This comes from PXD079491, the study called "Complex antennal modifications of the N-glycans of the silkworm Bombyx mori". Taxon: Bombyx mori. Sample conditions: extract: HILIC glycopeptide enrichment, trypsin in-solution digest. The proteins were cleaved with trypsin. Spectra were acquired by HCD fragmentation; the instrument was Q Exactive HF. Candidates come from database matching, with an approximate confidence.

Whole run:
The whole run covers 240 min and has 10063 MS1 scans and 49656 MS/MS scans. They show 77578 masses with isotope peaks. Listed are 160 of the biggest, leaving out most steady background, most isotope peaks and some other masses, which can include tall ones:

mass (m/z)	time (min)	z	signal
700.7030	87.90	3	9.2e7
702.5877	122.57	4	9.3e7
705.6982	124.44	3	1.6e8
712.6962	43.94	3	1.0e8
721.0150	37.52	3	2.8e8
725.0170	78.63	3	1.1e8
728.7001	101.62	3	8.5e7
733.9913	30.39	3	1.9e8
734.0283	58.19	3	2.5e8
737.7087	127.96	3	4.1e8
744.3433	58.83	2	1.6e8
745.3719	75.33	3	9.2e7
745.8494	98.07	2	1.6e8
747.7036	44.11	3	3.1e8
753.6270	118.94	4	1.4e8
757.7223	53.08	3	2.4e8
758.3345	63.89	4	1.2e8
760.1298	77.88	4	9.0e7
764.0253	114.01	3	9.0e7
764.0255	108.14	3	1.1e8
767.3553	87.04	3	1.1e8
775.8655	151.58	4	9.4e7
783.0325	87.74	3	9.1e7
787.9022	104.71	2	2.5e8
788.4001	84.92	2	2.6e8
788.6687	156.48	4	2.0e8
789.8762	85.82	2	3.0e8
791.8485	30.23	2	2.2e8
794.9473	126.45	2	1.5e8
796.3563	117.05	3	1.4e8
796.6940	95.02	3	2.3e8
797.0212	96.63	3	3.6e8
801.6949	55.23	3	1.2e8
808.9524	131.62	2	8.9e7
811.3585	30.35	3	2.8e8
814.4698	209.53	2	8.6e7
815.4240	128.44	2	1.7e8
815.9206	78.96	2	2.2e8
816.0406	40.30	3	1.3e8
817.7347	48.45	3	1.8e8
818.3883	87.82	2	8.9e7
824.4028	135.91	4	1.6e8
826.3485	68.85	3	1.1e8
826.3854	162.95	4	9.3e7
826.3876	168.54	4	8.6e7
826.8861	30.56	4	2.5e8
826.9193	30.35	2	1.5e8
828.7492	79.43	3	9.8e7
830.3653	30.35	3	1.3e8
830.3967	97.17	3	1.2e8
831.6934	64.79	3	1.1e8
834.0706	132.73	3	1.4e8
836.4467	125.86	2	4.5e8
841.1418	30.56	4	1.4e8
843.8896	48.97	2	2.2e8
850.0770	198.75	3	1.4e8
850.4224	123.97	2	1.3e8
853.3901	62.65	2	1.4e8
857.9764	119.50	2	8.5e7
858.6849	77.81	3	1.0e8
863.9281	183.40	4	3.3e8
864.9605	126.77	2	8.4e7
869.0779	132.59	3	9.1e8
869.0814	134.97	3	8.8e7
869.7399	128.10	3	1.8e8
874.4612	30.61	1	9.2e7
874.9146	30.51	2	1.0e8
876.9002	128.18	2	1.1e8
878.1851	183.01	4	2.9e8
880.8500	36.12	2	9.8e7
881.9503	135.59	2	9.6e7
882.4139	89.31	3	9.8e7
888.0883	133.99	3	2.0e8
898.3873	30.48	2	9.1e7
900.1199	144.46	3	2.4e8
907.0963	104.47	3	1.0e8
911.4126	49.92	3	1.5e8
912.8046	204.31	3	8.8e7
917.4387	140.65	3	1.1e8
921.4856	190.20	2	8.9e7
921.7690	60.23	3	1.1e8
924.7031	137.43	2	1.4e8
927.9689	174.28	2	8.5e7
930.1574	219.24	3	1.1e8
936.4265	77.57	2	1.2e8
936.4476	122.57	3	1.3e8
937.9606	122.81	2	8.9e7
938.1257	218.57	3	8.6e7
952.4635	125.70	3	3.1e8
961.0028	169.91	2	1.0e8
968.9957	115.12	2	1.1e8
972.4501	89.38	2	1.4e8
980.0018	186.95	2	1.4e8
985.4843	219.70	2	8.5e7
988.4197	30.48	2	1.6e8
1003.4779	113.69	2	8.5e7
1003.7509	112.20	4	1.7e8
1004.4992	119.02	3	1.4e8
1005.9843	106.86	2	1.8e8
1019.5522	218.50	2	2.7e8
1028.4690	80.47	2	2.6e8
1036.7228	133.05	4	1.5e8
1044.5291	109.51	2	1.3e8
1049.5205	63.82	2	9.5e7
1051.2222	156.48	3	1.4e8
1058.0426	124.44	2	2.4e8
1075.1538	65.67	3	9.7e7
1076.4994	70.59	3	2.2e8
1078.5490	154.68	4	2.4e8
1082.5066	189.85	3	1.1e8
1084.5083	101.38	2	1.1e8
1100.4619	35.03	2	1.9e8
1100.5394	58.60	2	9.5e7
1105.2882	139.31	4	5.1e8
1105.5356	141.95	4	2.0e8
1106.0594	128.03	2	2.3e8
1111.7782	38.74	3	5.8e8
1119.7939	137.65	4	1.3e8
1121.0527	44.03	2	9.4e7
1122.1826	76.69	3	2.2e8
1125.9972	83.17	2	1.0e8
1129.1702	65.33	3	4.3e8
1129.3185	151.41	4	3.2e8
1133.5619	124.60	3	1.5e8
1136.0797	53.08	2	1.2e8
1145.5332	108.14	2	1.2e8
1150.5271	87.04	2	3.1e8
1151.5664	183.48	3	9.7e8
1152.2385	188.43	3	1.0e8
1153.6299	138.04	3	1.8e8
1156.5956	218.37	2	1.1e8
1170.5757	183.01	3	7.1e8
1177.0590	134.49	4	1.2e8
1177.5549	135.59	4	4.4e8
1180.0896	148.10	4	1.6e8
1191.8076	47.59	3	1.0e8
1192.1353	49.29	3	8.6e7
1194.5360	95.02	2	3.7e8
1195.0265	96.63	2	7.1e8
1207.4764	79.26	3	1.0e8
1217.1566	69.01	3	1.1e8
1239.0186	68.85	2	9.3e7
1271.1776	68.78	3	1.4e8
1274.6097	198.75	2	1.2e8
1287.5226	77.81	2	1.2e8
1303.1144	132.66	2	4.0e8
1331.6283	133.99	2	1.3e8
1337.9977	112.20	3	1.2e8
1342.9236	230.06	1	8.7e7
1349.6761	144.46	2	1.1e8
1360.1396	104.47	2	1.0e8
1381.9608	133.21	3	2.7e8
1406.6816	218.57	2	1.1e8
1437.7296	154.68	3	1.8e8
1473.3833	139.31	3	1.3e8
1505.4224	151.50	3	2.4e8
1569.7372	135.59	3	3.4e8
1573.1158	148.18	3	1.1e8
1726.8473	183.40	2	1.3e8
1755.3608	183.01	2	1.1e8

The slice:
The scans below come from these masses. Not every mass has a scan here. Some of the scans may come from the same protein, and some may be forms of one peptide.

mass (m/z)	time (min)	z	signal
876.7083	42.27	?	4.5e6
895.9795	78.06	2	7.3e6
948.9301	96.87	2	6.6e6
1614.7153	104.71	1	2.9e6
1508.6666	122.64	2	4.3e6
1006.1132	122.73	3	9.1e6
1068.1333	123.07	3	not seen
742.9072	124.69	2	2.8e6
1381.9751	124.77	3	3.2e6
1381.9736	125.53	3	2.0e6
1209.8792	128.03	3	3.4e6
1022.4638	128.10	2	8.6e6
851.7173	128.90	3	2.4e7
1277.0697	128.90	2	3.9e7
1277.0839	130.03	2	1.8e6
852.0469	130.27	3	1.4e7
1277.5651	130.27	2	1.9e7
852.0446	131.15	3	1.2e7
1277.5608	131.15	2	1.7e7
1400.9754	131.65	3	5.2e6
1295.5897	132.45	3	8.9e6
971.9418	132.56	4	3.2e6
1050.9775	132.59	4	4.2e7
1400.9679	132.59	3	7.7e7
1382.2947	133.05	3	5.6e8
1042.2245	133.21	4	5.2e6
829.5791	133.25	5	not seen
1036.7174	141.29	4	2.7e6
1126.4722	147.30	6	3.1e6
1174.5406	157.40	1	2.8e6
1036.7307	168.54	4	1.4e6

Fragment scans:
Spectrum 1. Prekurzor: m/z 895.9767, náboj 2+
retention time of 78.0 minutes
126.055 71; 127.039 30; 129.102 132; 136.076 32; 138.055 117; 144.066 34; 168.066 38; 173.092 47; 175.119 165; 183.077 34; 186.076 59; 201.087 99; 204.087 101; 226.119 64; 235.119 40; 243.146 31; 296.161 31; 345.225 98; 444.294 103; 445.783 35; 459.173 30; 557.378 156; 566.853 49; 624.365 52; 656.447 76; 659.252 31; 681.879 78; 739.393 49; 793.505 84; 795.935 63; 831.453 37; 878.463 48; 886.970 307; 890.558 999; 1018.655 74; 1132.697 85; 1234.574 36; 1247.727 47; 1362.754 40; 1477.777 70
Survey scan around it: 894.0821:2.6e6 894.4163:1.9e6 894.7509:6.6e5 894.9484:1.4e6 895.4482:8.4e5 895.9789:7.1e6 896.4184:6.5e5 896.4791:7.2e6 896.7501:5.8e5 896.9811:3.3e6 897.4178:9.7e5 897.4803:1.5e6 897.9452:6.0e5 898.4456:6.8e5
Annotated peaks:
175.12 y1 +R
345.23 y3 +AV
444.29 y4 +V
557.38 y5 +I
656.45 y6 +V
793.51 y7 +H
890.56 y8 +P
445.78 y8++
1018.66 y9 +K
1132.70 y10 +N
566.85 y10++
1247.73 y11 +D
624.37 y11++
1362.75 y12 +D
681.88 y12++
1477.78 y13 +D
739.39 y13++
795.94 y14++ +L
831.45 y15++ +A
201.09 b2 +EA
659.25 b6
1234.57 b11
183.08 b2-H2O
296.16 b3-H2O
173.09 a2
886.97 precursor-H2O++
235.12 int. PH
243.15 int. NK
459.17 int. LDDD
Proposed sequence: EALDDDNKPHVIVAVR
Match probability: 0.99

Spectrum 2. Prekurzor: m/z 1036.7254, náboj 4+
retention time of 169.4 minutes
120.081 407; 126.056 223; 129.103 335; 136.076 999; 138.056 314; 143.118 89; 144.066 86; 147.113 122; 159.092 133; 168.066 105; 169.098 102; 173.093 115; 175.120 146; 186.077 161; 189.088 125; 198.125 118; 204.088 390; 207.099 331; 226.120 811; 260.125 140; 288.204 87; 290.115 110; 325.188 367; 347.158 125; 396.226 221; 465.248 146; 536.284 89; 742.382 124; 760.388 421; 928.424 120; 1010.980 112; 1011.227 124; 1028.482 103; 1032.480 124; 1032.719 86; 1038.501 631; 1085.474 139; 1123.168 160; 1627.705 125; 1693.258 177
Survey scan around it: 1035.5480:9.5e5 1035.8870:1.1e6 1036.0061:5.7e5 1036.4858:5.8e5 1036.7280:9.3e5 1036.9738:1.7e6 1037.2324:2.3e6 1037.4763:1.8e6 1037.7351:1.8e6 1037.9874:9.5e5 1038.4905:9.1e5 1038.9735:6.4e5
Annotated peaks:
207.10 y2 +TS
760.39 y8
189.09 y2-H2O
260.13 y3-H2O
347.16 y4-H2O
742.38 y8-H2O
290.12 b3-H2O
1627.71 b30-NH3++
1032.48 precursor-NH3++++
325.19 int. PQV
396.23 int. PQVA
120.08 F immonium
136.08 Y immonium
Proposed sequence: GSYSYTNTDGKPETITYFADETGYHAQGESIPQVASATS
Match probability: 0.60

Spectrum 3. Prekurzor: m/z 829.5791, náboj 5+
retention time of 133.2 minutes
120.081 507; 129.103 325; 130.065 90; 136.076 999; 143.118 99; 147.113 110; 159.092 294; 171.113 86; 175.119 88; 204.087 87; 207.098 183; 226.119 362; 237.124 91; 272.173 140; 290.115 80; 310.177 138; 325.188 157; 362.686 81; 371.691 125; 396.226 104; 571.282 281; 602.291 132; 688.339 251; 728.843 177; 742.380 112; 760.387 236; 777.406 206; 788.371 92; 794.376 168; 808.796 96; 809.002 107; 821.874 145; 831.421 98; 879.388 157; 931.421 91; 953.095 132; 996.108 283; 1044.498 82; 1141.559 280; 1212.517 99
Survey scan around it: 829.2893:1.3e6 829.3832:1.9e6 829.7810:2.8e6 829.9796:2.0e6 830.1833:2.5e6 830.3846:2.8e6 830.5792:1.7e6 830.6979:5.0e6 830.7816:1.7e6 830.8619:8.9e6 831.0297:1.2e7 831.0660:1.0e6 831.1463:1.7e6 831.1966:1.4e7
Annotated peaks:
207.10 y2 +TS
760.39 y8
742.38 y8-H2O
290.12 b3-H2O
931.42 b17-NH3++
1212.52 b22-H2O++
325.19 int. PQV
396.23 int. PQVA
120.08 F immonium
136.08 Y immonium
Proposed sequence: GSYSYTNTDGKPETITYFADETGYHAQGESIPQVASATS
Match probability: 0.60

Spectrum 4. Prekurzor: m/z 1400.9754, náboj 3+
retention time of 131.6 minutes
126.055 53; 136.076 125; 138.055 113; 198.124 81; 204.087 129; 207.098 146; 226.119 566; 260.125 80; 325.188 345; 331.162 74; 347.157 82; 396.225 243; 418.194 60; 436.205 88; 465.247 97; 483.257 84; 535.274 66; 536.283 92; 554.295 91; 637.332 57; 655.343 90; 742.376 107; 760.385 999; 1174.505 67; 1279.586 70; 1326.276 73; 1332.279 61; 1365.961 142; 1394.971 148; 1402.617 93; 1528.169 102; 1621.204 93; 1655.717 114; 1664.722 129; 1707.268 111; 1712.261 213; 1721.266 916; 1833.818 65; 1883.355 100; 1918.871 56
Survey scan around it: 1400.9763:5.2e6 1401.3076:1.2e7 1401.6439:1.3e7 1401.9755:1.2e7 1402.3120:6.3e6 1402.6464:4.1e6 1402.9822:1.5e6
Annotated peaks: no ion series assigned
Proposed sequence: unidentified

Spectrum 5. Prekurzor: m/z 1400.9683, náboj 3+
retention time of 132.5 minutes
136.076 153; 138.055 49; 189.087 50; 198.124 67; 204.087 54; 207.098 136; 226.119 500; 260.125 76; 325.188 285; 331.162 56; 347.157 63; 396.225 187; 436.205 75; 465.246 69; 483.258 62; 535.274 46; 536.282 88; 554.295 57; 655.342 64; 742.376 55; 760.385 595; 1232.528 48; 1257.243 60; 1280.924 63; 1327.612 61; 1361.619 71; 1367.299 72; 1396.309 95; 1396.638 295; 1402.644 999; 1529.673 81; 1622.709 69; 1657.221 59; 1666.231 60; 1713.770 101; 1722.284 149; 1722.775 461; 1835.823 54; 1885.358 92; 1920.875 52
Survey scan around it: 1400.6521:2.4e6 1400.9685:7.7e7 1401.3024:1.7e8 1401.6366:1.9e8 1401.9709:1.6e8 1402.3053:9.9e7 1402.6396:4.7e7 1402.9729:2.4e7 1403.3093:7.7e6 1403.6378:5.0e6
Annotated peaks: no ion series assigned
Proposed sequence: not identified

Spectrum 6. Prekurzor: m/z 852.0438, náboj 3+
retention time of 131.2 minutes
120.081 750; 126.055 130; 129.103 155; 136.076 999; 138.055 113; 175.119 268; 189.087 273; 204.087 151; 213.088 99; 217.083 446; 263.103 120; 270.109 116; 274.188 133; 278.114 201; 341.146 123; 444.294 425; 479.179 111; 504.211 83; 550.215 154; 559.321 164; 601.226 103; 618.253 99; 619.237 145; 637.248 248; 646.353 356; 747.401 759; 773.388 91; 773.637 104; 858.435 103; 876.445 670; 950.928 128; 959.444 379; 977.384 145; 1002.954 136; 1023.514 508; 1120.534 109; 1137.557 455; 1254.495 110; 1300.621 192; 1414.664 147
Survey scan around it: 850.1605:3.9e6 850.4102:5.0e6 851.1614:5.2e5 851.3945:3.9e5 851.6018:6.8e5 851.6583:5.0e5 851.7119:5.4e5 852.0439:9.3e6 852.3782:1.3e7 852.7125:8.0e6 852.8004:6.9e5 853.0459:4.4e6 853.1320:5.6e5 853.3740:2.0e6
Annotated peaks:
175.12 y1 +R
274.19 y2 +V
444.29 y4 +GI
559.32 y5 +N[Deamidated]
646.35 y6 +S
747.40 y7 +T
876.45 y8 +E
1023.51 y9 +F
1137.56 y10 +N
1300.62 y11 +Y
1414.66 y12 +N
959.44 y17++
1002.95 y18++ +S
217.08 b2 +SE
479.18 b4 +FD
550.22 b5 +A
637.25 b6 +S
977.38 b10
1254.50 b12 +YN
858.44 y8-H2O
1120.53 y10-NH3
950.93 y17-NH3++
619.24 b6-H2O
189.09 a2
213.09 int. PD
263.10 int. FD
270.11 int. PDG
278.11 int. YN
341.15 int. PDGA
504.21 int. PDGAY
618.25 int. PDGAYN
120.08 F immonium
136.08 Y immonium
Proposed sequence: SEFDASPDGAYNYNFETSN[Deamidated]GIVR
Match probability: 0.99

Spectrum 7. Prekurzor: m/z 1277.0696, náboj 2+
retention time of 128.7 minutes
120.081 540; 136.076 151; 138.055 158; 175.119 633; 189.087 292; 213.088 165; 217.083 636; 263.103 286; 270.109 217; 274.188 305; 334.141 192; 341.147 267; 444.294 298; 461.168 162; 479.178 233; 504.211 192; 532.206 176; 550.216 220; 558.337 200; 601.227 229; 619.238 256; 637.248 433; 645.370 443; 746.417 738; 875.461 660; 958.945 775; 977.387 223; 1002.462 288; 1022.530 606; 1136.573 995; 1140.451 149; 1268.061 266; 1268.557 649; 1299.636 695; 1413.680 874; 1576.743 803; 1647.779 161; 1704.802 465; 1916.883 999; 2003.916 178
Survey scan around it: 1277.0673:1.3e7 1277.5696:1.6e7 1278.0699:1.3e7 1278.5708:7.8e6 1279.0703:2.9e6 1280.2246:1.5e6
Relative to scan 6, the neutral mass is about 0.98 Da lighter. Shared peaks include that scan's b2, b4, b5, b6, b10, y1, y2 and y4. Shifted by that mass: that scan's y5 to 558.34, y6 to 645.37, y7 to 746.42, y8 to 875.46, y9 to 1022.53.
Annotated peaks:
175.12 y1 +R
274.19 y2 +V
444.29 y4 +GI
558.34 y5 +N
645.37 y6 +S
746.42 y7 +T
875.46 y8 +E
1022.53 y9 +F
1136.57 y10 +N
1299.64 y11 +Y
1413.68 y12 +N
1576.74 y13 +Y
1647.78 y14 +A
1704.80 y15 +G
1916.88 y17 +PD
958.95 y17++
2003.92 y18 +S
1002.46 y18++
217.08 b2 +SE
479.18 b4 +FD
550.22 b5 +A
637.25 b6 +S
977.39 b10
1140.45 b11 +Y
461.17 b4-H2O
532.21 b5-H2O
619.24 b6-H2O
189.09 a2
1268.06 precursor-H2O++
1268.56 precursor-NH3++
213.09 int. PD
263.10 int. FD
270.11 int. PDG
334.14 int. FDA
341.15 int. PDGA
504.21 int. PDGAY
120.08 F immonium
136.08 Y immonium
Proposed sequence: SEFDASPDGAYNYNFETSNGIVR
Match probability: 0.99

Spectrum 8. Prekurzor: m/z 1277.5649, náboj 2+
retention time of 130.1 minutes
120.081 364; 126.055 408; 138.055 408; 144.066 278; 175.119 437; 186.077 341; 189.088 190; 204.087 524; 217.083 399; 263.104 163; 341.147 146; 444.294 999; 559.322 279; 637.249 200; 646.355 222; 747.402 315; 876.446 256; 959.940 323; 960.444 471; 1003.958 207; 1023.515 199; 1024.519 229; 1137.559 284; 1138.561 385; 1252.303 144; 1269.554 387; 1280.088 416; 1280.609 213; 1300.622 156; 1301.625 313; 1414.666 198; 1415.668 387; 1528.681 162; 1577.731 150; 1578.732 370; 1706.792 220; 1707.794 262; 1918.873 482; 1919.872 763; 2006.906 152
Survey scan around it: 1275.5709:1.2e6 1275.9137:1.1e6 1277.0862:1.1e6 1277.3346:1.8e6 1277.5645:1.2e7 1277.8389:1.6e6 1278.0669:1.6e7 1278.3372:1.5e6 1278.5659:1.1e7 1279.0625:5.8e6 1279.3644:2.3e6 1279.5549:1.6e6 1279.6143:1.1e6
Same neutral mass as scan 6, in a different charge state. Recurring here: that scan's y5, y6, y7, y8, y9, y10, y11 and y12.
Annotated peaks:
175.12 y1 +R
444.29 y4 +GIV
559.32 y5 +N[Deamidated]
646.36 y6 +S
747.40 y7 +T
876.45 y8 +E
1023.52 y9 +F
1137.56 y10 +N
1300.62 y11 +Y
1414.67 y12 +N
1577.73 y13 +Y
217.08 b2 +SE
637.25 b6
189.09 a2
341.15 int. PDGA
120.08 F immonium
1024.52 y9 M+1
1138.56 y10 M+1
Proposed sequence: SEFDASPDGAYNYNFETSN[Deamidated]GIVR
Match probability: 0.99

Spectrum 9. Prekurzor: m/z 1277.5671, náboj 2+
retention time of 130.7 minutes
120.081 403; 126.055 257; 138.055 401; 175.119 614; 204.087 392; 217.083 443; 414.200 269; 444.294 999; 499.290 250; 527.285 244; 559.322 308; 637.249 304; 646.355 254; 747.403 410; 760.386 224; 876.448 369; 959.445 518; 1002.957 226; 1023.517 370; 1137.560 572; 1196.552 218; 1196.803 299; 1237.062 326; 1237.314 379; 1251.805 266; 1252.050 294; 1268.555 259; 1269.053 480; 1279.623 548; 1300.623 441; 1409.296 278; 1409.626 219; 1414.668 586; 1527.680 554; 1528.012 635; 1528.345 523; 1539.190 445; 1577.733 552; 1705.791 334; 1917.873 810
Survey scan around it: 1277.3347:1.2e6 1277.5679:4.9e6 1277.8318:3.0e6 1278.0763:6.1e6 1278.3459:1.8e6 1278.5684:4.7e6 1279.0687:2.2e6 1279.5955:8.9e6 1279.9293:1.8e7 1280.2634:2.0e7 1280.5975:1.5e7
The same precursor as scan 8. The peaks in common include scan 8's y6, y7, y8, y9, y10, y11, y12 and y13.
Annotated peaks:
175.12 y1 +R
444.29 y4 +GIV
559.32 y5 +N[Deamidated]
646.36 y6 +S
747.40 y7 +T
876.45 y8 +E
1023.52 y9 +F
1137.56 y10 +N
1300.62 y11 +Y
1414.67 y12 +N
1577.73 y13 +Y
1705.79 y15 +GA
1917.87 y17 +PD
959.45 y17++
1002.96 y18++ +S
217.08 b2 +SE
637.25 b6
1268.56 precursor-H2O++
1269.05 precursor-NH3++
120.08 F immonium
Proposed sequence: SEFDASPDGAYNYNFETSN[Deamidated]GIVR
Match probability: 0.99

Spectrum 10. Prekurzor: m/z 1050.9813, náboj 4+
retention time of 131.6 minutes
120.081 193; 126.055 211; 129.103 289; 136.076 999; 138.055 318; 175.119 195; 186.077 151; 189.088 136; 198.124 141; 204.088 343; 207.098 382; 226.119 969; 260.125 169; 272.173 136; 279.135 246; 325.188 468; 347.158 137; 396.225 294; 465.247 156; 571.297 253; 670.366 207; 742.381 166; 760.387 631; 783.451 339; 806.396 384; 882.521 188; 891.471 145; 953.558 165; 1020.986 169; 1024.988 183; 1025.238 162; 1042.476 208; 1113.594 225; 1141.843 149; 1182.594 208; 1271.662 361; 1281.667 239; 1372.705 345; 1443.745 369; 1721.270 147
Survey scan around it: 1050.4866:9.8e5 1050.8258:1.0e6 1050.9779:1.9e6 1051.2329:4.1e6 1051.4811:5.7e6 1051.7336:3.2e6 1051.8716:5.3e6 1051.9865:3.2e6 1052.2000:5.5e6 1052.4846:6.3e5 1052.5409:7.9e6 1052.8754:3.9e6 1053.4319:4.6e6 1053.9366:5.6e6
Annotated peaks:
207.10 y2 +TS
760.39 y8
1721.27 b31++
189.09 y2-H2O
260.13 y3-H2O
347.16 y4-H2O
742.38 y8-H2O
325.19 int. PQV
396.23 int. PQVA
120.08 F immonium
136.08 Y immonium
Proposed sequence: [Carbamidomethyl]-GSYSYTNTDGKPETITYFADETGYHAQGESIPQVASATS
Match probability: 0.20
Other possibilities: GSYSYTNTDGKPETITYFADETGYH[Carbamidomethyl]AQGESIPQVASATS (confidence 0.05)

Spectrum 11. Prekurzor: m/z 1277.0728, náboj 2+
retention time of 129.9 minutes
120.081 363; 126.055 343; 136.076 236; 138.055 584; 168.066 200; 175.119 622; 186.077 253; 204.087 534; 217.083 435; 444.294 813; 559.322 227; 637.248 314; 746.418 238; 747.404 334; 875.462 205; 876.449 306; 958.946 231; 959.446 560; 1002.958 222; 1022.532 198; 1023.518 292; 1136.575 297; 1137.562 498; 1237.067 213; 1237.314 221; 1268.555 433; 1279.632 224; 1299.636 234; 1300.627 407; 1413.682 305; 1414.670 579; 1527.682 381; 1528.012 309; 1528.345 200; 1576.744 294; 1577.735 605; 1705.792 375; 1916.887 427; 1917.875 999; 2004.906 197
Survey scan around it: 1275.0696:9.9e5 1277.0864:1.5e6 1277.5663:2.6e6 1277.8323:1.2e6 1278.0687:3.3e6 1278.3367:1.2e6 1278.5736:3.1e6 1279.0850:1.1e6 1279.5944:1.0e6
The same precursor as scan 7. The peaks in common include that scan's y8, y9, y10, y11, y12, y13, y17 and y17++.
Annotated peaks:
175.12 y1 +R
444.29 y4 +GIV
746.42 y7 +TSN
875.46 y8 +E
1022.53 y9 +F
1136.58 y10 +N
1299.64 y11 +Y
1413.68 y12 +N
1576.74 y13 +Y
1916.89 y17
958.95 y17++
217.08 b2 +SE
637.25 b6
1268.56 precursor-NH3++
120.08 F immonium
136.08 Y immonium
Proposed sequence: SEFDASPDGAYNYNFETSNGIVR
Match probability: 0.99

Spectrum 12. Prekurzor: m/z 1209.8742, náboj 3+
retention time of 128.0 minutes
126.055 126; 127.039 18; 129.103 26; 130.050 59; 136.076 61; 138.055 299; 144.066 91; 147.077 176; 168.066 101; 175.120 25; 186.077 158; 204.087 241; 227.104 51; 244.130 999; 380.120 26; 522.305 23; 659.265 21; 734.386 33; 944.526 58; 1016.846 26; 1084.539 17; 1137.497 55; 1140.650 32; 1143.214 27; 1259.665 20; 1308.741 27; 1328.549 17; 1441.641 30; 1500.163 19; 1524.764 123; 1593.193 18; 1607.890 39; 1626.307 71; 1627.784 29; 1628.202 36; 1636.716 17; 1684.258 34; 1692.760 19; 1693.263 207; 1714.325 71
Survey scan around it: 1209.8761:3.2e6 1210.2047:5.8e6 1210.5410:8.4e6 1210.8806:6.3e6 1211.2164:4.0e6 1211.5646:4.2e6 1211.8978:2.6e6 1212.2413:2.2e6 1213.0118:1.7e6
Annotated peaks:
147.08 y1 +Q
244.13 y2 +P
659.27 b6
1692.76 b31++
130.05 y1-NH3
227.10 y2-NH3
1684.26 b31-NH3++
136.08 Y immonium
Proposed sequence: GSYSYTNTDGKPETITYFADETGYHAQGESIPQ
Match probability: 0.60

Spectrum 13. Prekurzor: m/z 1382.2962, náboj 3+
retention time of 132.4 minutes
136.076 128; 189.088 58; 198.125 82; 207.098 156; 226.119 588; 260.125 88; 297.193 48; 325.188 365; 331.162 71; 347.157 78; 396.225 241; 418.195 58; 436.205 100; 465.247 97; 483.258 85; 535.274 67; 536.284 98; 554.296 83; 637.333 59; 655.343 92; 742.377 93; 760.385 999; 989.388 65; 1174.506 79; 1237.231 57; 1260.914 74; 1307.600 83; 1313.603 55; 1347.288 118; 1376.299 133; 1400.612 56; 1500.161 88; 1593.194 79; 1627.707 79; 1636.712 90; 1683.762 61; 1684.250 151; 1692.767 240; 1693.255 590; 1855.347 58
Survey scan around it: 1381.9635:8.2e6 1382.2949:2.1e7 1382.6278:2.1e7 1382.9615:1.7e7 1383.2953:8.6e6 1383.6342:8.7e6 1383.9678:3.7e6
Annotated peaks:
207.10 y2 +TS
436.21 y5 +ASA
535.27 y6 +V
760.39 y8 +PQ
989.39 b9
1174.51 b11 +GK
1400.61 b13 +PE
1500.16 b27++
1593.19 b29++ +GE
1636.71 b30++ +S
1693.26 b31++ +I
1855.35 b34++ +PQV
189.09 y2-H2O
260.13 y3-H2O
347.16 y4-H2O
418.20 y5-H2O
742.38 y8-H2O
1313.60 y25-H2O++
1627.71 b30-H2O++
1684.25 b31-H2O++
1376.30 precursor-H2O+++
198.13 int. PQ-CO
226.12 int. PQ
325.19 int. PQV
331.16 int. ASAT
396.23 int. PQVA
483.26 int. PQVAS
554.30 int. PQVASA
136.08 Y immonium
Proposed sequence: GSYSYTNTDGKPETITYFADETGYHAQ[Deamidated]GESIPQVASATS
Match probability: 0.65

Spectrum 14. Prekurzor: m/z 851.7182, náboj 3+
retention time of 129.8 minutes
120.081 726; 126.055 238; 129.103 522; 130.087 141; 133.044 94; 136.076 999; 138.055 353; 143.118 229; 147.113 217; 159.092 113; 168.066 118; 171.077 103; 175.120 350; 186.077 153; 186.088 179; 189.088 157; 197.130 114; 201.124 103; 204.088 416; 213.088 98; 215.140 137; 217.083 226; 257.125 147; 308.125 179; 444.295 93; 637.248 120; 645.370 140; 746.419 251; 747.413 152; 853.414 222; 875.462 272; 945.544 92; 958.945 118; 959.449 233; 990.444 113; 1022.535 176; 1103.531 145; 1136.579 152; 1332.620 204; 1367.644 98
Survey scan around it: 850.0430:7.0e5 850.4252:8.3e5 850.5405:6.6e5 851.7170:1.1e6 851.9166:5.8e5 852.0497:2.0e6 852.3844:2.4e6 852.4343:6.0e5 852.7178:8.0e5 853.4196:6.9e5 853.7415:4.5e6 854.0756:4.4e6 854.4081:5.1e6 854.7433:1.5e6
The same neutral mass as scan 11, at another charge and at about the same time. The peaks in common include that scan's b6, y1, y4, y7, y8, y9, y10 and y17++.
Annotated peaks:
175.12 y1 +R
444.30 y4 +GIV
645.37 y6 +SN
746.42 y7 +T
875.46 y8 +E
1022.54 y9 +F
1136.58 y10 +N
958.95 y17++
217.08 b2 +SE
637.25 b6
189.09 a2
213.09 int. PD
120.08 F immonium
136.08 Y immonium
959.45 y17++ M+1
Proposed sequence: SEFDASPDGAYNYNFETSNGIVR
Match probability: 0.90

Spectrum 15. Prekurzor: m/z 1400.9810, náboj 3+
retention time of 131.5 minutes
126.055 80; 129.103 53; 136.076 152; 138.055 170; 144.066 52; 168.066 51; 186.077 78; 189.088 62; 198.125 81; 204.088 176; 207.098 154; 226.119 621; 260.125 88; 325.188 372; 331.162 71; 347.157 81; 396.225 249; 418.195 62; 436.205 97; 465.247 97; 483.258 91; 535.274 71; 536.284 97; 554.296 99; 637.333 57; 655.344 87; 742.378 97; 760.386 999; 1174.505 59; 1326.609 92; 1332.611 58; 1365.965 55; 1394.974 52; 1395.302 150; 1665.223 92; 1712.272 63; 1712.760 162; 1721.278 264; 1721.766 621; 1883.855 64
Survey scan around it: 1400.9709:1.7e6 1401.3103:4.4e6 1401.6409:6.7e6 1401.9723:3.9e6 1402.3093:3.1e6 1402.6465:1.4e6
Annotated peaks: no ion series assigned
Proposed sequence: unknown

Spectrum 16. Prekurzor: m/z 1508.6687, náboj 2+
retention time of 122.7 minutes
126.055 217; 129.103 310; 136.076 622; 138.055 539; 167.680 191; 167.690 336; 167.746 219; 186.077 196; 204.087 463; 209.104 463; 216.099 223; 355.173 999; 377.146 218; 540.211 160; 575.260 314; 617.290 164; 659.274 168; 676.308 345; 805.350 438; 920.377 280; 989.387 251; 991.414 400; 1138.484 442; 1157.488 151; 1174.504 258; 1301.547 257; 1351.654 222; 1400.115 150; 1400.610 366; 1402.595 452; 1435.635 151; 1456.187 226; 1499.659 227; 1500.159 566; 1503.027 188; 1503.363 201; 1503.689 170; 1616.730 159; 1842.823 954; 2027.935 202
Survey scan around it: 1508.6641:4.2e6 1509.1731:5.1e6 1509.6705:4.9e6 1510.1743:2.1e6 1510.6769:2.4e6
Annotated peaks:
355.17 y3 +HAQ
575.26 y5 +GY
676.31 y6 +T
805.35 y7 +E
920.38 y8 +D
991.41 y9 +A
1138.48 y10 +F
1301.55 y11 +Y
1402.60 y12 +T
1616.73 y14 +TI
1842.82 y16 +PE
2027.94 y18 +GK
659.27 b6
989.39 b9 +NTD
1174.50 b11 +GK
1400.61 b13 +PE
1400.12 b25++
1435.64 b26++ +A
377.15 b4-H2O
540.21 b5-H2O
1157.49 b11-NH3
1499.66 precursor-H2O++
1500.16 precursor-NH3++
209.10 int. HA
216.10 int. TN
136.08 Y immonium
Proposed sequence: GSYSYTNTDGKPETITYFADETGYHAQ
Match probability: 0.99

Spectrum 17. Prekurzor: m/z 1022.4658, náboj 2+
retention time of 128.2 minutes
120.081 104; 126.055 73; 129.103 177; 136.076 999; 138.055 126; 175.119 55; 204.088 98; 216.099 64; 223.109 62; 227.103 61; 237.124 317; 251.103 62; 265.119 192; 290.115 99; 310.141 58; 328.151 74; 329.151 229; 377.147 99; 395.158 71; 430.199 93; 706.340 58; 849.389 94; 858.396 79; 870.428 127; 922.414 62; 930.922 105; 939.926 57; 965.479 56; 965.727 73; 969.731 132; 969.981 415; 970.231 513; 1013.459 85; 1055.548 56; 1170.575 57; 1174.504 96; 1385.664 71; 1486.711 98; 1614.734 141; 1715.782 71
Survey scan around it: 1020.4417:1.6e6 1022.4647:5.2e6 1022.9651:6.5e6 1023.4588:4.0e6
Relative to scan 16, the neutral mass is about 972.41 Da lighter. The peaks in common include that scan's b11. Shifted by that mass: that scan's y12 to 430.20 (y3 here), y16 to 870.43 (y7 here), y18 to 1055.55 (y9 here).
Annotated peaks:
329.15 y2 +YF
430.20 y3 +T
870.43 y7
1055.55 y9 +GK
1170.58 y10 +D
1385.66 y12 +NT
1486.71 y13 +T
395.16 b4
1174.50 b11
1614.73 b15
1715.78 b16 +T
858.40 b16++
939.93 b17++ +Y
290.12 b3-H2O
377.15 b4-H2O
849.39 b16-H2O++
930.92 b17-H2O++
1013.46 precursor-H2O++
216.10 int. TN
223.11 int. SY-CO
227.10 int. PE
237.12 int. YT-CO
251.10 int. SY
265.12 int. YT
310.14 int. PET-H2O
328.15 int. PET
120.08 F immonium
136.08 Y immonium
Proposed sequence: GSYSYTNTDGKPETITYF
Match probability: 0.99

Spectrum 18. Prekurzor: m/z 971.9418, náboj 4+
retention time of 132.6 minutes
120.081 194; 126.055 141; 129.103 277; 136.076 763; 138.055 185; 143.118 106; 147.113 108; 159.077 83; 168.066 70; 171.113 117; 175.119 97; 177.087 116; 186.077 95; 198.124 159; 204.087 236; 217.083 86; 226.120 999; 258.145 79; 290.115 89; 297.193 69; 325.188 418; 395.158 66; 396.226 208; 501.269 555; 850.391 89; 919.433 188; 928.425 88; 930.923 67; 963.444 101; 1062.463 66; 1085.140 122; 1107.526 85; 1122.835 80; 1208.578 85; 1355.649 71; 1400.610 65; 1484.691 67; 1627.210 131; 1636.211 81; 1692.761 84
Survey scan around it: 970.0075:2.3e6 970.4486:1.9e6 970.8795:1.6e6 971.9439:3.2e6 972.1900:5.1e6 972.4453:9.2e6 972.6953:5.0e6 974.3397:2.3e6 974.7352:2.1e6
Annotated peaks:
177.09 y2 +AS
501.27 y5 +PQV
395.16 b4
1400.61 b13
1636.21 b30++
1692.76 b31++ +I
159.08 y2-H2O
258.15 y3-H2O
290.12 b3-H2O
930.92 b17-H2O++
1627.21 b30-H2O++
325.19 int. PQV
396.23 int. PQVA
120.08 F immonium
136.08 Y immonium
Proposed sequence: GSYSYTNTDGKPETITYFADETGYHAQGESIPQVAS
Match probability: 0.60

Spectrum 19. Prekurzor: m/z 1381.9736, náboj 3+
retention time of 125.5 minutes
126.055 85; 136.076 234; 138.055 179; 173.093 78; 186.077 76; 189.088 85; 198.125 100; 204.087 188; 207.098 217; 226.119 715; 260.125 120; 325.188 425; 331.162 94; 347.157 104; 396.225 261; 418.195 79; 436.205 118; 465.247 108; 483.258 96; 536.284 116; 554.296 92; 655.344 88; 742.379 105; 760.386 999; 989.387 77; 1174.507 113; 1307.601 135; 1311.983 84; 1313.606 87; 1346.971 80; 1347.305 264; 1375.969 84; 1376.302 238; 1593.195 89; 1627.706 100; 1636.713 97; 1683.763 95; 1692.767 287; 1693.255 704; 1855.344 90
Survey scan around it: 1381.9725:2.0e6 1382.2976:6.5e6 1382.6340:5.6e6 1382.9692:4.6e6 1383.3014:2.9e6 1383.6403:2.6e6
Annotated peaks:
207.10 y2 +TS
436.21 y5 +ASA
760.39 y8 +PQV
989.39 b9
1174.51 b11 +GK
189.09 y2-H2O
260.13 y3-H2O
347.16 y4-H2O
418.20 y5-H2O
742.38 y8-H2O
1313.61 y25-NH3++
1627.71 b30-NH3++
1375.97 precursor-H2O+++
173.09 int. AT
198.13 int. PQ-CO
226.12 int. PQ
325.19 int. PQV
331.16 int. ASAT
396.23 int. PQVA
483.26 int. PQVAS
554.30 int. PQVASA
136.08 Y immonium
1376.30 precursor-H2O+++ M+1
Proposed sequence: GSYSYTNTDGKPETITYFADETGYHAQGESIPQVASATS
Match probability: 0.60

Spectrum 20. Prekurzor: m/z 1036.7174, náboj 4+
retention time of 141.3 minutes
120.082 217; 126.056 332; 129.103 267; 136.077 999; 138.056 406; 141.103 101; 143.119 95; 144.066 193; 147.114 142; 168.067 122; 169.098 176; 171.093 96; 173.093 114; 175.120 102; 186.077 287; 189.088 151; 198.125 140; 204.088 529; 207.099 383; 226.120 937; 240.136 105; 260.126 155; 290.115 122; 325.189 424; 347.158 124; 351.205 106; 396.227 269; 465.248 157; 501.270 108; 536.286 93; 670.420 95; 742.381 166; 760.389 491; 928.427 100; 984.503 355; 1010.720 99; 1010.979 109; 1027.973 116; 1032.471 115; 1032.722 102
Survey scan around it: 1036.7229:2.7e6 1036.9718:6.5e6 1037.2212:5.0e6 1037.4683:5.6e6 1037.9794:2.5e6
Annotated peaks:
207.10 y2 +TS
760.39 y8
189.09 y2-H2O
260.13 y3-H2O
347.16 y4-H2O
742.38 y8-H2O
290.12 b3-H2O
1032.47 precursor-NH3++++
325.19 int. PQV
396.23 int. PQVA
120.08 F immonium
136.08 Y immonium
1032.72 precursor-NH3++++ M+1
Proposed sequence: GSYSYTNTDGKPETITYFADETGYHAQGESIPQVASATS
Match probability: 0.60

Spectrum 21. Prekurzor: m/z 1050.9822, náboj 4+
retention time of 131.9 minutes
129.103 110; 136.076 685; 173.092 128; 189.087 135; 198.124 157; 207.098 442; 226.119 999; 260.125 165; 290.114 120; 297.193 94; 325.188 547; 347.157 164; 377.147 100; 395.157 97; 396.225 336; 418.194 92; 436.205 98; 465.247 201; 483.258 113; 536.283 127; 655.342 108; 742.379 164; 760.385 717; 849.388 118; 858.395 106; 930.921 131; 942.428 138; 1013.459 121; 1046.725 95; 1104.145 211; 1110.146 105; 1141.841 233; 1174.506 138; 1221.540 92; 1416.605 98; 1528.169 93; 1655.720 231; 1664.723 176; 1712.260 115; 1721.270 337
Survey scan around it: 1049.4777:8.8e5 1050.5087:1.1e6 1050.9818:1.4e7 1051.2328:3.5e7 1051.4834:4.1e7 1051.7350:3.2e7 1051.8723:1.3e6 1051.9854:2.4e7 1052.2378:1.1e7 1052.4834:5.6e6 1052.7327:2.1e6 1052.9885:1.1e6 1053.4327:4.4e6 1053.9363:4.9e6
Annotated peaks:
207.10 y2 +TS
436.21 y5 +ASA
760.39 y8 +PQV
395.16 b4
1174.51 b11
858.40 b16++
1013.46 b18++ +YF
1221.54 b22++
1528.17 b27++
1664.72 b30++ +GES
1110.15 b30+++
1721.27 b31++ +I
189.09 y2-H2O
260.13 y3-H2O
347.16 y4-H2O
418.19 y5-H2O
742.38 y8-H2O
290.11 b3-H2O
377.15 b4-H2O
849.39 b16-H2O++
930.92 b17-H2O++
1655.72 b30-H2O++
1712.26 b31-H2O++
1046.73 precursor-NH3++++
173.09 int. AT
198.12 int. PQ-CO
226.12 int. PQ
325.19 int. PQV
396.23 int. PQVA
483.26 int. PQVAS
136.08 Y immonium
Proposed sequence: GSYSYTNTDGKPETITYFADETGYH[Carbamidomethyl]AQGESIPQVASATS
Match probability: 0.30

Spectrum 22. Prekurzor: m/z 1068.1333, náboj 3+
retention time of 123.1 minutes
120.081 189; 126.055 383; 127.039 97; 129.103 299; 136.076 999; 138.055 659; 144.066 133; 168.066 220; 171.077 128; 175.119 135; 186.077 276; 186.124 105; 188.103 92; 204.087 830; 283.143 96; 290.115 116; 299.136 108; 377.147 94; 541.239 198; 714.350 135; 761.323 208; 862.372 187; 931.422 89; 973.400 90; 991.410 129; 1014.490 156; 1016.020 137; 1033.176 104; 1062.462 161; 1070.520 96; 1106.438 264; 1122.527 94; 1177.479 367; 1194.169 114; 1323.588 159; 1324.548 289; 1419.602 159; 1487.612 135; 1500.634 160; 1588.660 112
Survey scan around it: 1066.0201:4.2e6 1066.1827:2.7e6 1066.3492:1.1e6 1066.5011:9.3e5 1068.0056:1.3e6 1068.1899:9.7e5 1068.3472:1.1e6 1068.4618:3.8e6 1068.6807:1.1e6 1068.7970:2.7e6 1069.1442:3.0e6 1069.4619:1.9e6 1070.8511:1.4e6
Against scan 16, the neutral mass is about 186.06 Da heavier. Shifted by that mass: that scan's y3 to 541.24 (y5 here), y5 to 761.32 (y7 here), y6 to 862.37 (y8 here), y7 to 991.41 (y9 here), y8 to 1106.44 (y10 here).
Annotated peaks:
541.24 y5
761.32 y7 +GY
862.37 y8 +T
991.41 y9 +E
1106.44 y10 +D
1177.48 y11 +A
1324.55 y12 +F
1487.61 y13 +Y
1588.66 y14 +T
973.40 y9-H2O
290.12 b3-H2O
377.15 b4-H2O
1062.46 precursor-NH3+++
186.12 int. GK
120.08 F immonium
136.08 Y immonium
Proposed sequence: GSYSYTNTDGKPETITYFADETGYHAQGE
Match probability: 0.90

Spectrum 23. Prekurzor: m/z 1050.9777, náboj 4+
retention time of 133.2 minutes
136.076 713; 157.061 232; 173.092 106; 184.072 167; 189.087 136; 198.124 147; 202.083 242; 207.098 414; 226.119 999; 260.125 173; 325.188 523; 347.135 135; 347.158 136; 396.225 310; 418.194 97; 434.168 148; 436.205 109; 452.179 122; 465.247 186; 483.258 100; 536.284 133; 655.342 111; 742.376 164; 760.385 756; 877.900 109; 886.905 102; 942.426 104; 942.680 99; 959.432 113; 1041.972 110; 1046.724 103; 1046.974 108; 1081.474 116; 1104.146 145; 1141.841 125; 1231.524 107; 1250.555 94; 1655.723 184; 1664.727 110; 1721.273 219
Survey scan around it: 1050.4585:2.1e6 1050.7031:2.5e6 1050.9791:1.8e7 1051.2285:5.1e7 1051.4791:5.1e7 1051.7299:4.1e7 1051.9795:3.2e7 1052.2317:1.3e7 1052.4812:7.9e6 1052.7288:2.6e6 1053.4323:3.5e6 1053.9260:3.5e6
Annotated peaks:
207.10 y2 +TS
436.21 y5 +ASA
760.39 y8 +PQV
202.08 b2 +[Carbamidomethyl]-GS
452.18 b4 +YS
1231.52 b11
886.91 b16++
1041.97 b18++ +YF
1664.73 b30++
1721.27 b31++ +I
189.09 y2-H2O
260.13 y3-H2O
347.16 y4-H2O
418.19 y5-H2O
742.38 y8-H2O
184.07 b2-H2O
347.14 b3-H2O
434.17 b4-H2O
877.90 b16-H2O++
959.43 b17-H2O++
1655.72 b30-H2O++
1046.72 precursor-NH3++++
173.09 int. AT
198.12 int. PQ-CO
226.12 int. PQ
325.19 int. PQV
396.23 int. PQVA
483.26 int. PQVAS
136.08 Y immonium
1046.97 precursor-NH3++++ M+1
Proposed sequence: [Carbamidomethyl]-GSYSYTNTDGKPETITYFADETGYHAQGESIPQVASATS
Match probability: 0.35

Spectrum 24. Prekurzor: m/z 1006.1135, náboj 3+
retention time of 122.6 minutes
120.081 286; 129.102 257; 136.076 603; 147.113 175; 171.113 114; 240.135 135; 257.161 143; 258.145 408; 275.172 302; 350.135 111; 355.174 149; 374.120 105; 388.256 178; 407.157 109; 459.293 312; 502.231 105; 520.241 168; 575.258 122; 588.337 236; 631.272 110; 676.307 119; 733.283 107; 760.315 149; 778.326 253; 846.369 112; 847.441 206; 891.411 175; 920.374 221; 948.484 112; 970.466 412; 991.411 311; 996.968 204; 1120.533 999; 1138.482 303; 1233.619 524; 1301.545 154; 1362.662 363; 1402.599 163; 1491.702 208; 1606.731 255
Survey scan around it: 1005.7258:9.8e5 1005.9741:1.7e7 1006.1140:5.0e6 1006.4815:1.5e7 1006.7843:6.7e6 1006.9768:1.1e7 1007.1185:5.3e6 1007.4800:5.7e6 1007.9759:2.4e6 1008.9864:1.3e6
Same neutral mass as scan 16, at another charge and at about the same time. Recurring here: that scan's y3, y5, y6, y8, y9, y10, y11 and y12.
Annotated peaks:
355.17 y3 +HAQ
575.26 y5 +GY
676.31 y6 +T
920.37 y8 +DE
991.41 y9 +A
1138.48 y10 +F
1301.55 y11 +Y
1402.60 y12 +T
120.08 F immonium
136.08 Y immonium
Proposed sequence: GSYSYTNTDGKPETITYFADETGYHAQ
Match probability: 0.90

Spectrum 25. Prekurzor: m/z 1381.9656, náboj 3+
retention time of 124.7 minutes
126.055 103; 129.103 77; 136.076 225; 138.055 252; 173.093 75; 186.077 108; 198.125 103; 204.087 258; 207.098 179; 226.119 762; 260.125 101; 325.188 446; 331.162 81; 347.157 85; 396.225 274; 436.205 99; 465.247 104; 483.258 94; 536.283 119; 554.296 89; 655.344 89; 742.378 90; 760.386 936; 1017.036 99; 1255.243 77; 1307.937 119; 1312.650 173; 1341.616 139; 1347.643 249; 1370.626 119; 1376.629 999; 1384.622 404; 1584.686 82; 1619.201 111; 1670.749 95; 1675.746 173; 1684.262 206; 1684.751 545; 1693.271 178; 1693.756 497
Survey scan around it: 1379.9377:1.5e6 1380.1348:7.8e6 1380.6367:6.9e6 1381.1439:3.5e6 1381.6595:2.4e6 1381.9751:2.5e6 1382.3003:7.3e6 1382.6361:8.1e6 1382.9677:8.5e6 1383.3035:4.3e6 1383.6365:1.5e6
Annotated peaks:
207.10 y2 +TS
436.21 y5 +ASA
760.39 y8 +PQV
260.13 y3-H2O
347.16 y4-H2O
742.38 y8-H2O
1684.26 b31-NH3++
325.19 int. PQV
331.16 int. ASAT
396.23 int. PQVA
483.26 int. PQVAS
554.30 int. PQVASA
136.08 Y immonium
1684.75 b31-NH3++ M+1
Proposed sequence: GSYSYTNTDGKPETITYFADETGYHAQGESIPQVASATS
Match probability: 0.60

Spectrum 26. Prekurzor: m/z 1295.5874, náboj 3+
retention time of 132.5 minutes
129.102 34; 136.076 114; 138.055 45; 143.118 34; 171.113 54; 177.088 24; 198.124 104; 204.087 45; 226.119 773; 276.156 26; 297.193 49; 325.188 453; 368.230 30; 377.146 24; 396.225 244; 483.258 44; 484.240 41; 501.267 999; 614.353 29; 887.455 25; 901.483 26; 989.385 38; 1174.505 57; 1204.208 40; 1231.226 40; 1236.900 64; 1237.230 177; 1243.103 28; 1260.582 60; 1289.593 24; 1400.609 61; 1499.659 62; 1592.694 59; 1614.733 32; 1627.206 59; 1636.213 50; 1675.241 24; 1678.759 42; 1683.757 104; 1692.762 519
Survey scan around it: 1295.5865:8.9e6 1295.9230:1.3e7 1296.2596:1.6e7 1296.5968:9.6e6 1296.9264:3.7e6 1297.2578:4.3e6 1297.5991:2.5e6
Compared with scan 16, the neutral mass is about 868.42 Da heavier. The peaks in common include that scan's b9, b11 and b13.
Annotated peaks:
177.09 y2 +AS
276.16 y3 +V
501.27 y5 +PQ
614.35 y6 +I
887.46 y9 +GES
989.39 b9
1174.51 b11 +GK
1400.61 b13 +PE
1614.73 b15 +TI
1499.66 b27++
1592.69 b29++ +GE
1636.21 b30++ +S
1692.76 b31++ +I
483.26 y5-H2O
484.24 y5-NH3
377.15 b4-H2O
1627.21 b30-H2O++
1683.76 b31-H2O++
1289.59 precursor-H2O+++
143.12 int. VA-CO
171.11 int. VA
198.12 int. PQ-CO
226.12 int. PQ
325.19 int. PQV
396.23 int. PQVA
136.08 Y immonium
Proposed sequence: GSYSYTNTDGKPETITYFADETGYHAQGESIPQVAS
Match probability: 0.90

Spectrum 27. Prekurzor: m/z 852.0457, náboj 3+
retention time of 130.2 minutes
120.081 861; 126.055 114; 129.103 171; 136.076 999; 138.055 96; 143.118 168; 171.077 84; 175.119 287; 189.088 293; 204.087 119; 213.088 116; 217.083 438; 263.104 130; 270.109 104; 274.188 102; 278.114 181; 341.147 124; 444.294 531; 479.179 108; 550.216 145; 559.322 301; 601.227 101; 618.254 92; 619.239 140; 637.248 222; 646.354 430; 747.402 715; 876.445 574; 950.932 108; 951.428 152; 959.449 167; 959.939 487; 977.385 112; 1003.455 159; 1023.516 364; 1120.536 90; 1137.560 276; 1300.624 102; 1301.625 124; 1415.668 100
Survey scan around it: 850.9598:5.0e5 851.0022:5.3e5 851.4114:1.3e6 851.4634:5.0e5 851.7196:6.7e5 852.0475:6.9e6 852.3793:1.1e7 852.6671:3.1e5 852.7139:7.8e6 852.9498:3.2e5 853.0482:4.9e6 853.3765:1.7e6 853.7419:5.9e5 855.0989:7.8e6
The same neutral mass as scan 8, in a different charge state and at about the same time. Recurring here: that scan's y4, y5, y6, y7, y8, y9, y10 and y11.
Annotated peaks:
175.12 y1 +R
274.19 y2 +V
444.29 y4 +GI
559.32 y5 +N[Deamidated]
646.35 y6 +S
747.40 y7 +T
876.45 y8 +E
1023.52 y9 +F
1137.56 y10 +N
1300.62 y11 +Y
217.08 b2 +SE
479.18 b4 +FD
550.22 b5 +A
637.25 b6 +S
977.39 b10
1120.54 y10-NH3
950.93 y17-NH3++
619.24 b6-H2O
189.09 a2
213.09 int. PD
263.10 int. FD
270.11 int. PDG
278.11 int. YN
341.15 int. PDGA
618.25 int. PDGAYN
120.08 F immonium
136.08 Y immonium
951.43 y17-NH3++ M+1
1301.63 y11 M+1
Proposed sequence: SEFDASPDGAYNYNFETSN[Deamidated]GIVR
Match probability: 0.99

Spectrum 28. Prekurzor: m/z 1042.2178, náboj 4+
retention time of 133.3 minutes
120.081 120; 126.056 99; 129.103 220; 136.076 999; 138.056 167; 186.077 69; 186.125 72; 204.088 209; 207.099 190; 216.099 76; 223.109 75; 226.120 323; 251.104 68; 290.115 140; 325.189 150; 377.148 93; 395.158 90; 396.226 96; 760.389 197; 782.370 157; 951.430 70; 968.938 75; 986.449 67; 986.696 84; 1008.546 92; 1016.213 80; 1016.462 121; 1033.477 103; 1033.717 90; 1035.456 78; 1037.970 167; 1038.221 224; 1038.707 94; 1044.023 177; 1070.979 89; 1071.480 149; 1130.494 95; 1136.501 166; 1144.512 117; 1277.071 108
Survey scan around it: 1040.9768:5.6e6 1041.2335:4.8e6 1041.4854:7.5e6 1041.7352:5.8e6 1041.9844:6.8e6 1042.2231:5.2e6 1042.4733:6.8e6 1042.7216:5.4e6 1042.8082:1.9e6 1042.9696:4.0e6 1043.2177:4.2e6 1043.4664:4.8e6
Annotated peaks:
207.10 y2 +TS
760.39 y8
1035.46 y20++
1070.98 y21++ +A
1144.51 y22++ +F
395.16 b4
968.94 y19-H2O++
290.12 b3-H2O
377.15 b4-H2O
1037.97 precursor-NH3++++
186.13 int. GK
216.10 int. TN
223.11 int. SY-CO
226.12 int. PQ
251.10 int. SY
325.19 int. PQV
396.23 int. PQVA
120.08 F immonium
136.08 Y immonium
1038.22 precursor-NH3++++ M+1
1071.48 y21++ M+1
Proposed sequence: GSYSYTNTDGKPETITYFADETGYHAQGESIPQVASATS + a sodium ion in place of a proton (+21.982 Da) (site open)
Match probability: 0.40

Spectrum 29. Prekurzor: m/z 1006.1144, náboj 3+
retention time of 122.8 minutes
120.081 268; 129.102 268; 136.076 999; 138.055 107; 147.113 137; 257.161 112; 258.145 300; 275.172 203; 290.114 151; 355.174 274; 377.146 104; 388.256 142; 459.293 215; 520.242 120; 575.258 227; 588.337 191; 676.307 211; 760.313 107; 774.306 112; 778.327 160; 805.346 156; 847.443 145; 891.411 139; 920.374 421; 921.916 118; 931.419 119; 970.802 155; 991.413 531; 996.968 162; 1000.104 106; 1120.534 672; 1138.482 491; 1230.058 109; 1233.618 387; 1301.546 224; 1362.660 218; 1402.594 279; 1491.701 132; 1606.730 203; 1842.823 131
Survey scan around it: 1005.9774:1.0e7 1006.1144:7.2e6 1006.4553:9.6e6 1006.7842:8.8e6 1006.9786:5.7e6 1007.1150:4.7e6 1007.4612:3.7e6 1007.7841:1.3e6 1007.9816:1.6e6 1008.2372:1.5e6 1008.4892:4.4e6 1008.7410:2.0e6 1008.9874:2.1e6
Same neutral mass as scan 16, in a different charge state and at about the same time. Shared peaks include that scan's y6, y7, y8, y9, y10, y11, y12 and y16.
Annotated peaks:
355.17 y3 +HAQ
575.26 y5 +GY
676.31 y6 +T
805.35 y7 +E
920.37 y8 +D
991.41 y9 +A
1138.48 y10 +F
1301.55 y11 +Y
1402.59 y12 +T
1842.82 y16
921.92 y16++
1230.06 y22++
290.11 b3-H2O
377.15 b4-H2O
931.42 b17-NH3++
1000.10 precursor-H2O+++
120.08 F immonium
136.08 Y immonium
Proposed sequence: GSYSYTNTDGKPETITYFADETGYHAQ
Match probability: 0.90

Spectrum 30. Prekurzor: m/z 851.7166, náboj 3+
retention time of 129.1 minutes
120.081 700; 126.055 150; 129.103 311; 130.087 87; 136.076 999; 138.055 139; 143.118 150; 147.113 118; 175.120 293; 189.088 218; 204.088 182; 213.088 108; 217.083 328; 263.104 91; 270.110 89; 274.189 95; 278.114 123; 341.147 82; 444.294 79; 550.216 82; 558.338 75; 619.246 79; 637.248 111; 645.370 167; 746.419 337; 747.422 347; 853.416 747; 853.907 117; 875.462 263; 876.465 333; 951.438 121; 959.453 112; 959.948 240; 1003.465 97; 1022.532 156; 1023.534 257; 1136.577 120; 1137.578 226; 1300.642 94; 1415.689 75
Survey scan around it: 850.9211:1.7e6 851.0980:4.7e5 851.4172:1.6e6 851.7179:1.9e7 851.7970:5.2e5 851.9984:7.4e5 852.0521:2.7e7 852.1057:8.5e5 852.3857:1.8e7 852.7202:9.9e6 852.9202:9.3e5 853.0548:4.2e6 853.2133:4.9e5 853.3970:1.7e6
The same neutral mass as scan 11, at another charge. The peaks in common include scan 11's b2, b6, y1, y4, y7, y8, y9 and y10.
Annotated peaks:
175.12 y1 +R
274.19 y2 +V
444.29 y4 +GI
558.34 y5 +N
645.37 y6 +S
746.42 y7 +T
875.46 y8 +E
1022.53 y9 +F
1136.58 y10 +N
217.08 b2 +SE
550.22 b5 +FDA
637.25 b6 +S
189.09 a2
213.09 int. PD
263.10 int. FD
270.11 int. PDG
278.11 int. YN
341.15 int. PDGA
120.08 F immonium
136.08 Y immonium
Proposed sequence: SEFDASPDGAYNYNFETSNGIVR
Match probability: 0.99

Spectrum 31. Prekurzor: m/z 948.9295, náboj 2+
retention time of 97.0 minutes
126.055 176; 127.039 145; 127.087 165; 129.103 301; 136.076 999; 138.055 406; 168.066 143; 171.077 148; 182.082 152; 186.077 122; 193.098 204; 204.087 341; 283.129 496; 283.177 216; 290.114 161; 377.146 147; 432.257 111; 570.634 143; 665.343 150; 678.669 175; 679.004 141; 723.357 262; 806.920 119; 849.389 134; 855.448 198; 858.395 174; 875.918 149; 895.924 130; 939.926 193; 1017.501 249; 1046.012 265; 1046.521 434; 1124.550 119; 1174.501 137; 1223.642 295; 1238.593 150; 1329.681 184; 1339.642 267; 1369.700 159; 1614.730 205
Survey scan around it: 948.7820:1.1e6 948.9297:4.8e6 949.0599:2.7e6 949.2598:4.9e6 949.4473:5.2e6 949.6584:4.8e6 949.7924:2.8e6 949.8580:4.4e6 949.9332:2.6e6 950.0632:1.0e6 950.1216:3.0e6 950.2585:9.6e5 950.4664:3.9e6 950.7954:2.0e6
Relative to scan 17, this peptide measures about 147.07 Da lighter. Recurring here: that scan's b11, b15 and b16++. Moved by the same mass: scan 17's y2 to 182.08 (y1 here), y3 to 283.13 (y2 here), y7 to 723.36 (y6 here), y12 to 1238.59 (y11 here), y13 to 1339.64 (y12 here).
Annotated peaks:
182.08 y1 +Y
283.13 y2 +T
723.36 y6
1124.55 y10
1238.59 y11 +N
1339.64 y12 +T
1174.50 b11
1614.73 b15
858.40 b16++ +T
290.11 b3-H2O
377.15 b4-H2O
849.39 b16-H2O++
939.93 precursor-H2O++
283.18 int. GKP
136.08 Y immonium
Proposed sequence: GSYSYTNTDGKPETITY
Match probability: 0.90

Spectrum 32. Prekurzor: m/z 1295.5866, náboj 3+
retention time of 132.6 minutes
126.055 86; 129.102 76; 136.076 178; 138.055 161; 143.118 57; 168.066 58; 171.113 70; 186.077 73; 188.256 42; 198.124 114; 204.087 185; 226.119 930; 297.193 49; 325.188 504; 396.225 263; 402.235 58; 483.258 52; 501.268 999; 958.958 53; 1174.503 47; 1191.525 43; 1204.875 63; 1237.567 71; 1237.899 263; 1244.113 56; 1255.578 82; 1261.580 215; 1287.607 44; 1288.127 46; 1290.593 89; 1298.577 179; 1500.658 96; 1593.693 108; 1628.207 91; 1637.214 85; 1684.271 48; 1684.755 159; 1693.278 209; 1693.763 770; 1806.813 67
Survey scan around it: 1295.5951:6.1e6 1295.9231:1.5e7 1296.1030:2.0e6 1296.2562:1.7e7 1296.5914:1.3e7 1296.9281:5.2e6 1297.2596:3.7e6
Annotated peaks:
501.27 y5
1174.50 b11
483.26 y5-H2O
1298.58 y24-H2O++
325.19 int. PQV
396.23 int. PQVA
136.08 Y immonium
Proposed sequence: GSYSYTNTDGKPETITYFADETGYHAQGESIPQVAS
Match probability: 0.60

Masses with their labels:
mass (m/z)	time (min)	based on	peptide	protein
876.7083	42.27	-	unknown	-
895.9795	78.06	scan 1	EALDDDNKPHVIVAVR	BMWCP11
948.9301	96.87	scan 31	GSYSYTNTDGKPETITY	BMWCP11
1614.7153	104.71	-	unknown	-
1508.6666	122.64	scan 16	GSYSYTNTDGKPETITYFADETGYHAQ	BMWCP11
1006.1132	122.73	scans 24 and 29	GSYSYTNTDGKPETITYFADETGYHAQ	BMWCP11
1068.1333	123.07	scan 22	GSYSYTNTDGKPETITYFADETGYHAQGE	BMWCP11
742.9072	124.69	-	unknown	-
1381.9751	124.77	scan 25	GSYSYTNTDGKPETITYFADETGYHAQGESIPQVASATS (uncertain)	BMWCP11, if the peptide is right
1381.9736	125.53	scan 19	GSYSYTNTDGKPETITYFADETGYHAQGESIPQVASATS (uncertain)	BMWCP11, if the peptide is right
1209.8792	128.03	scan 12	GSYSYTNTDGKPETITYFADETGYHAQGESIPQ (uncertain)	BMWCP11, if the peptide is right
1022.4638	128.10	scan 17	GSYSYTNTDGKPETITYF	BMWCP11
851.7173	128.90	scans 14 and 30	SEFDASPDGAYNYNFETSNGIVR	BMWCP11
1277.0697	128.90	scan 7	SEFDASPDGAYNYNFETSNGIVR	BMWCP11
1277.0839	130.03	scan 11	SEFDASPDGAYNYNFETSNGIVR	BMWCP11
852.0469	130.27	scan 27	SEFDASPDGAYNYNFETSN[Deamidated]GIVR	BMWCP11
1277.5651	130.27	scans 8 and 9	SEFDASPDGAYNYNFETSN[Deamidated]GIVR	BMWCP11
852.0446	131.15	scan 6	SEFDASPDGAYNYNFETSN[Deamidated]GIVR	BMWCP11
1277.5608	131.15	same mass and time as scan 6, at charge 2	SEFDASPDGAYNYNFETSN[Deamidated]GIVR	BMWCP11
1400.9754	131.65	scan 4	unknown	-
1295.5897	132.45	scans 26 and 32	GSYSYTNTDGKPETITYFADETGYHAQGESIPQVAS	BMWCP11
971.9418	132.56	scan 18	GSYSYTNTDGKPETITYFADETGYHAQGESIPQVAS (uncertain)	BMWCP11, if the peptide is right
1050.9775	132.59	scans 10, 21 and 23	[Carbamidomethyl]-GSYSYTNTDGKPETITYFADETGYHAQGESIPQVASATS (only a guess)	BMWCP11, if the peptide is right
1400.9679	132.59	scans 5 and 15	unknown	-
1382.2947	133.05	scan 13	GSYSYTNTDGKPETITYFADETGYHAQ[Deamidated]GESIPQVASATS (uncertain)	BMWCP11, if the peptide is right
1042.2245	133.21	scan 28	GSYSYTNTDGKPETITYFADETGYHAQGESIPQVASATS with a sodium ion in place of a proton (+21.982 Da); the site is not settled (only a guess)	BMWCP11, if the peptide is right
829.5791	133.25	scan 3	GSYSYTNTDGKPETITYFADETGYHAQGESIPQVASATS (uncertain)	BMWCP11, if the peptide is right
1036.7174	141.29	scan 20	GSYSYTNTDGKPETITYFADETGYHAQGESIPQVASATS (uncertain)	BMWCP11, if the peptide is right
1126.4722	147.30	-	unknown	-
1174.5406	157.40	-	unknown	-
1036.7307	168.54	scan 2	GSYSYTNTDGKPETITYFADETGYHAQGESIPQVASATS (uncertain)	BMWCP11, if the peptide is right

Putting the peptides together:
- Scans 1, 6, 7, 8, 9, 11, 14, 16, 17, 22, 24, 26, 27, 29, 30 and 31: 7 peptides of Cuticle protein (BMWCP11, Q1XGY6). These scans cover residues 30-52 and 60-111 of its 114 residues. Scans 2, 3, 10, 12, 13, 18, 19, 20, 21, 23, 25, 28 and 32 may belong here too.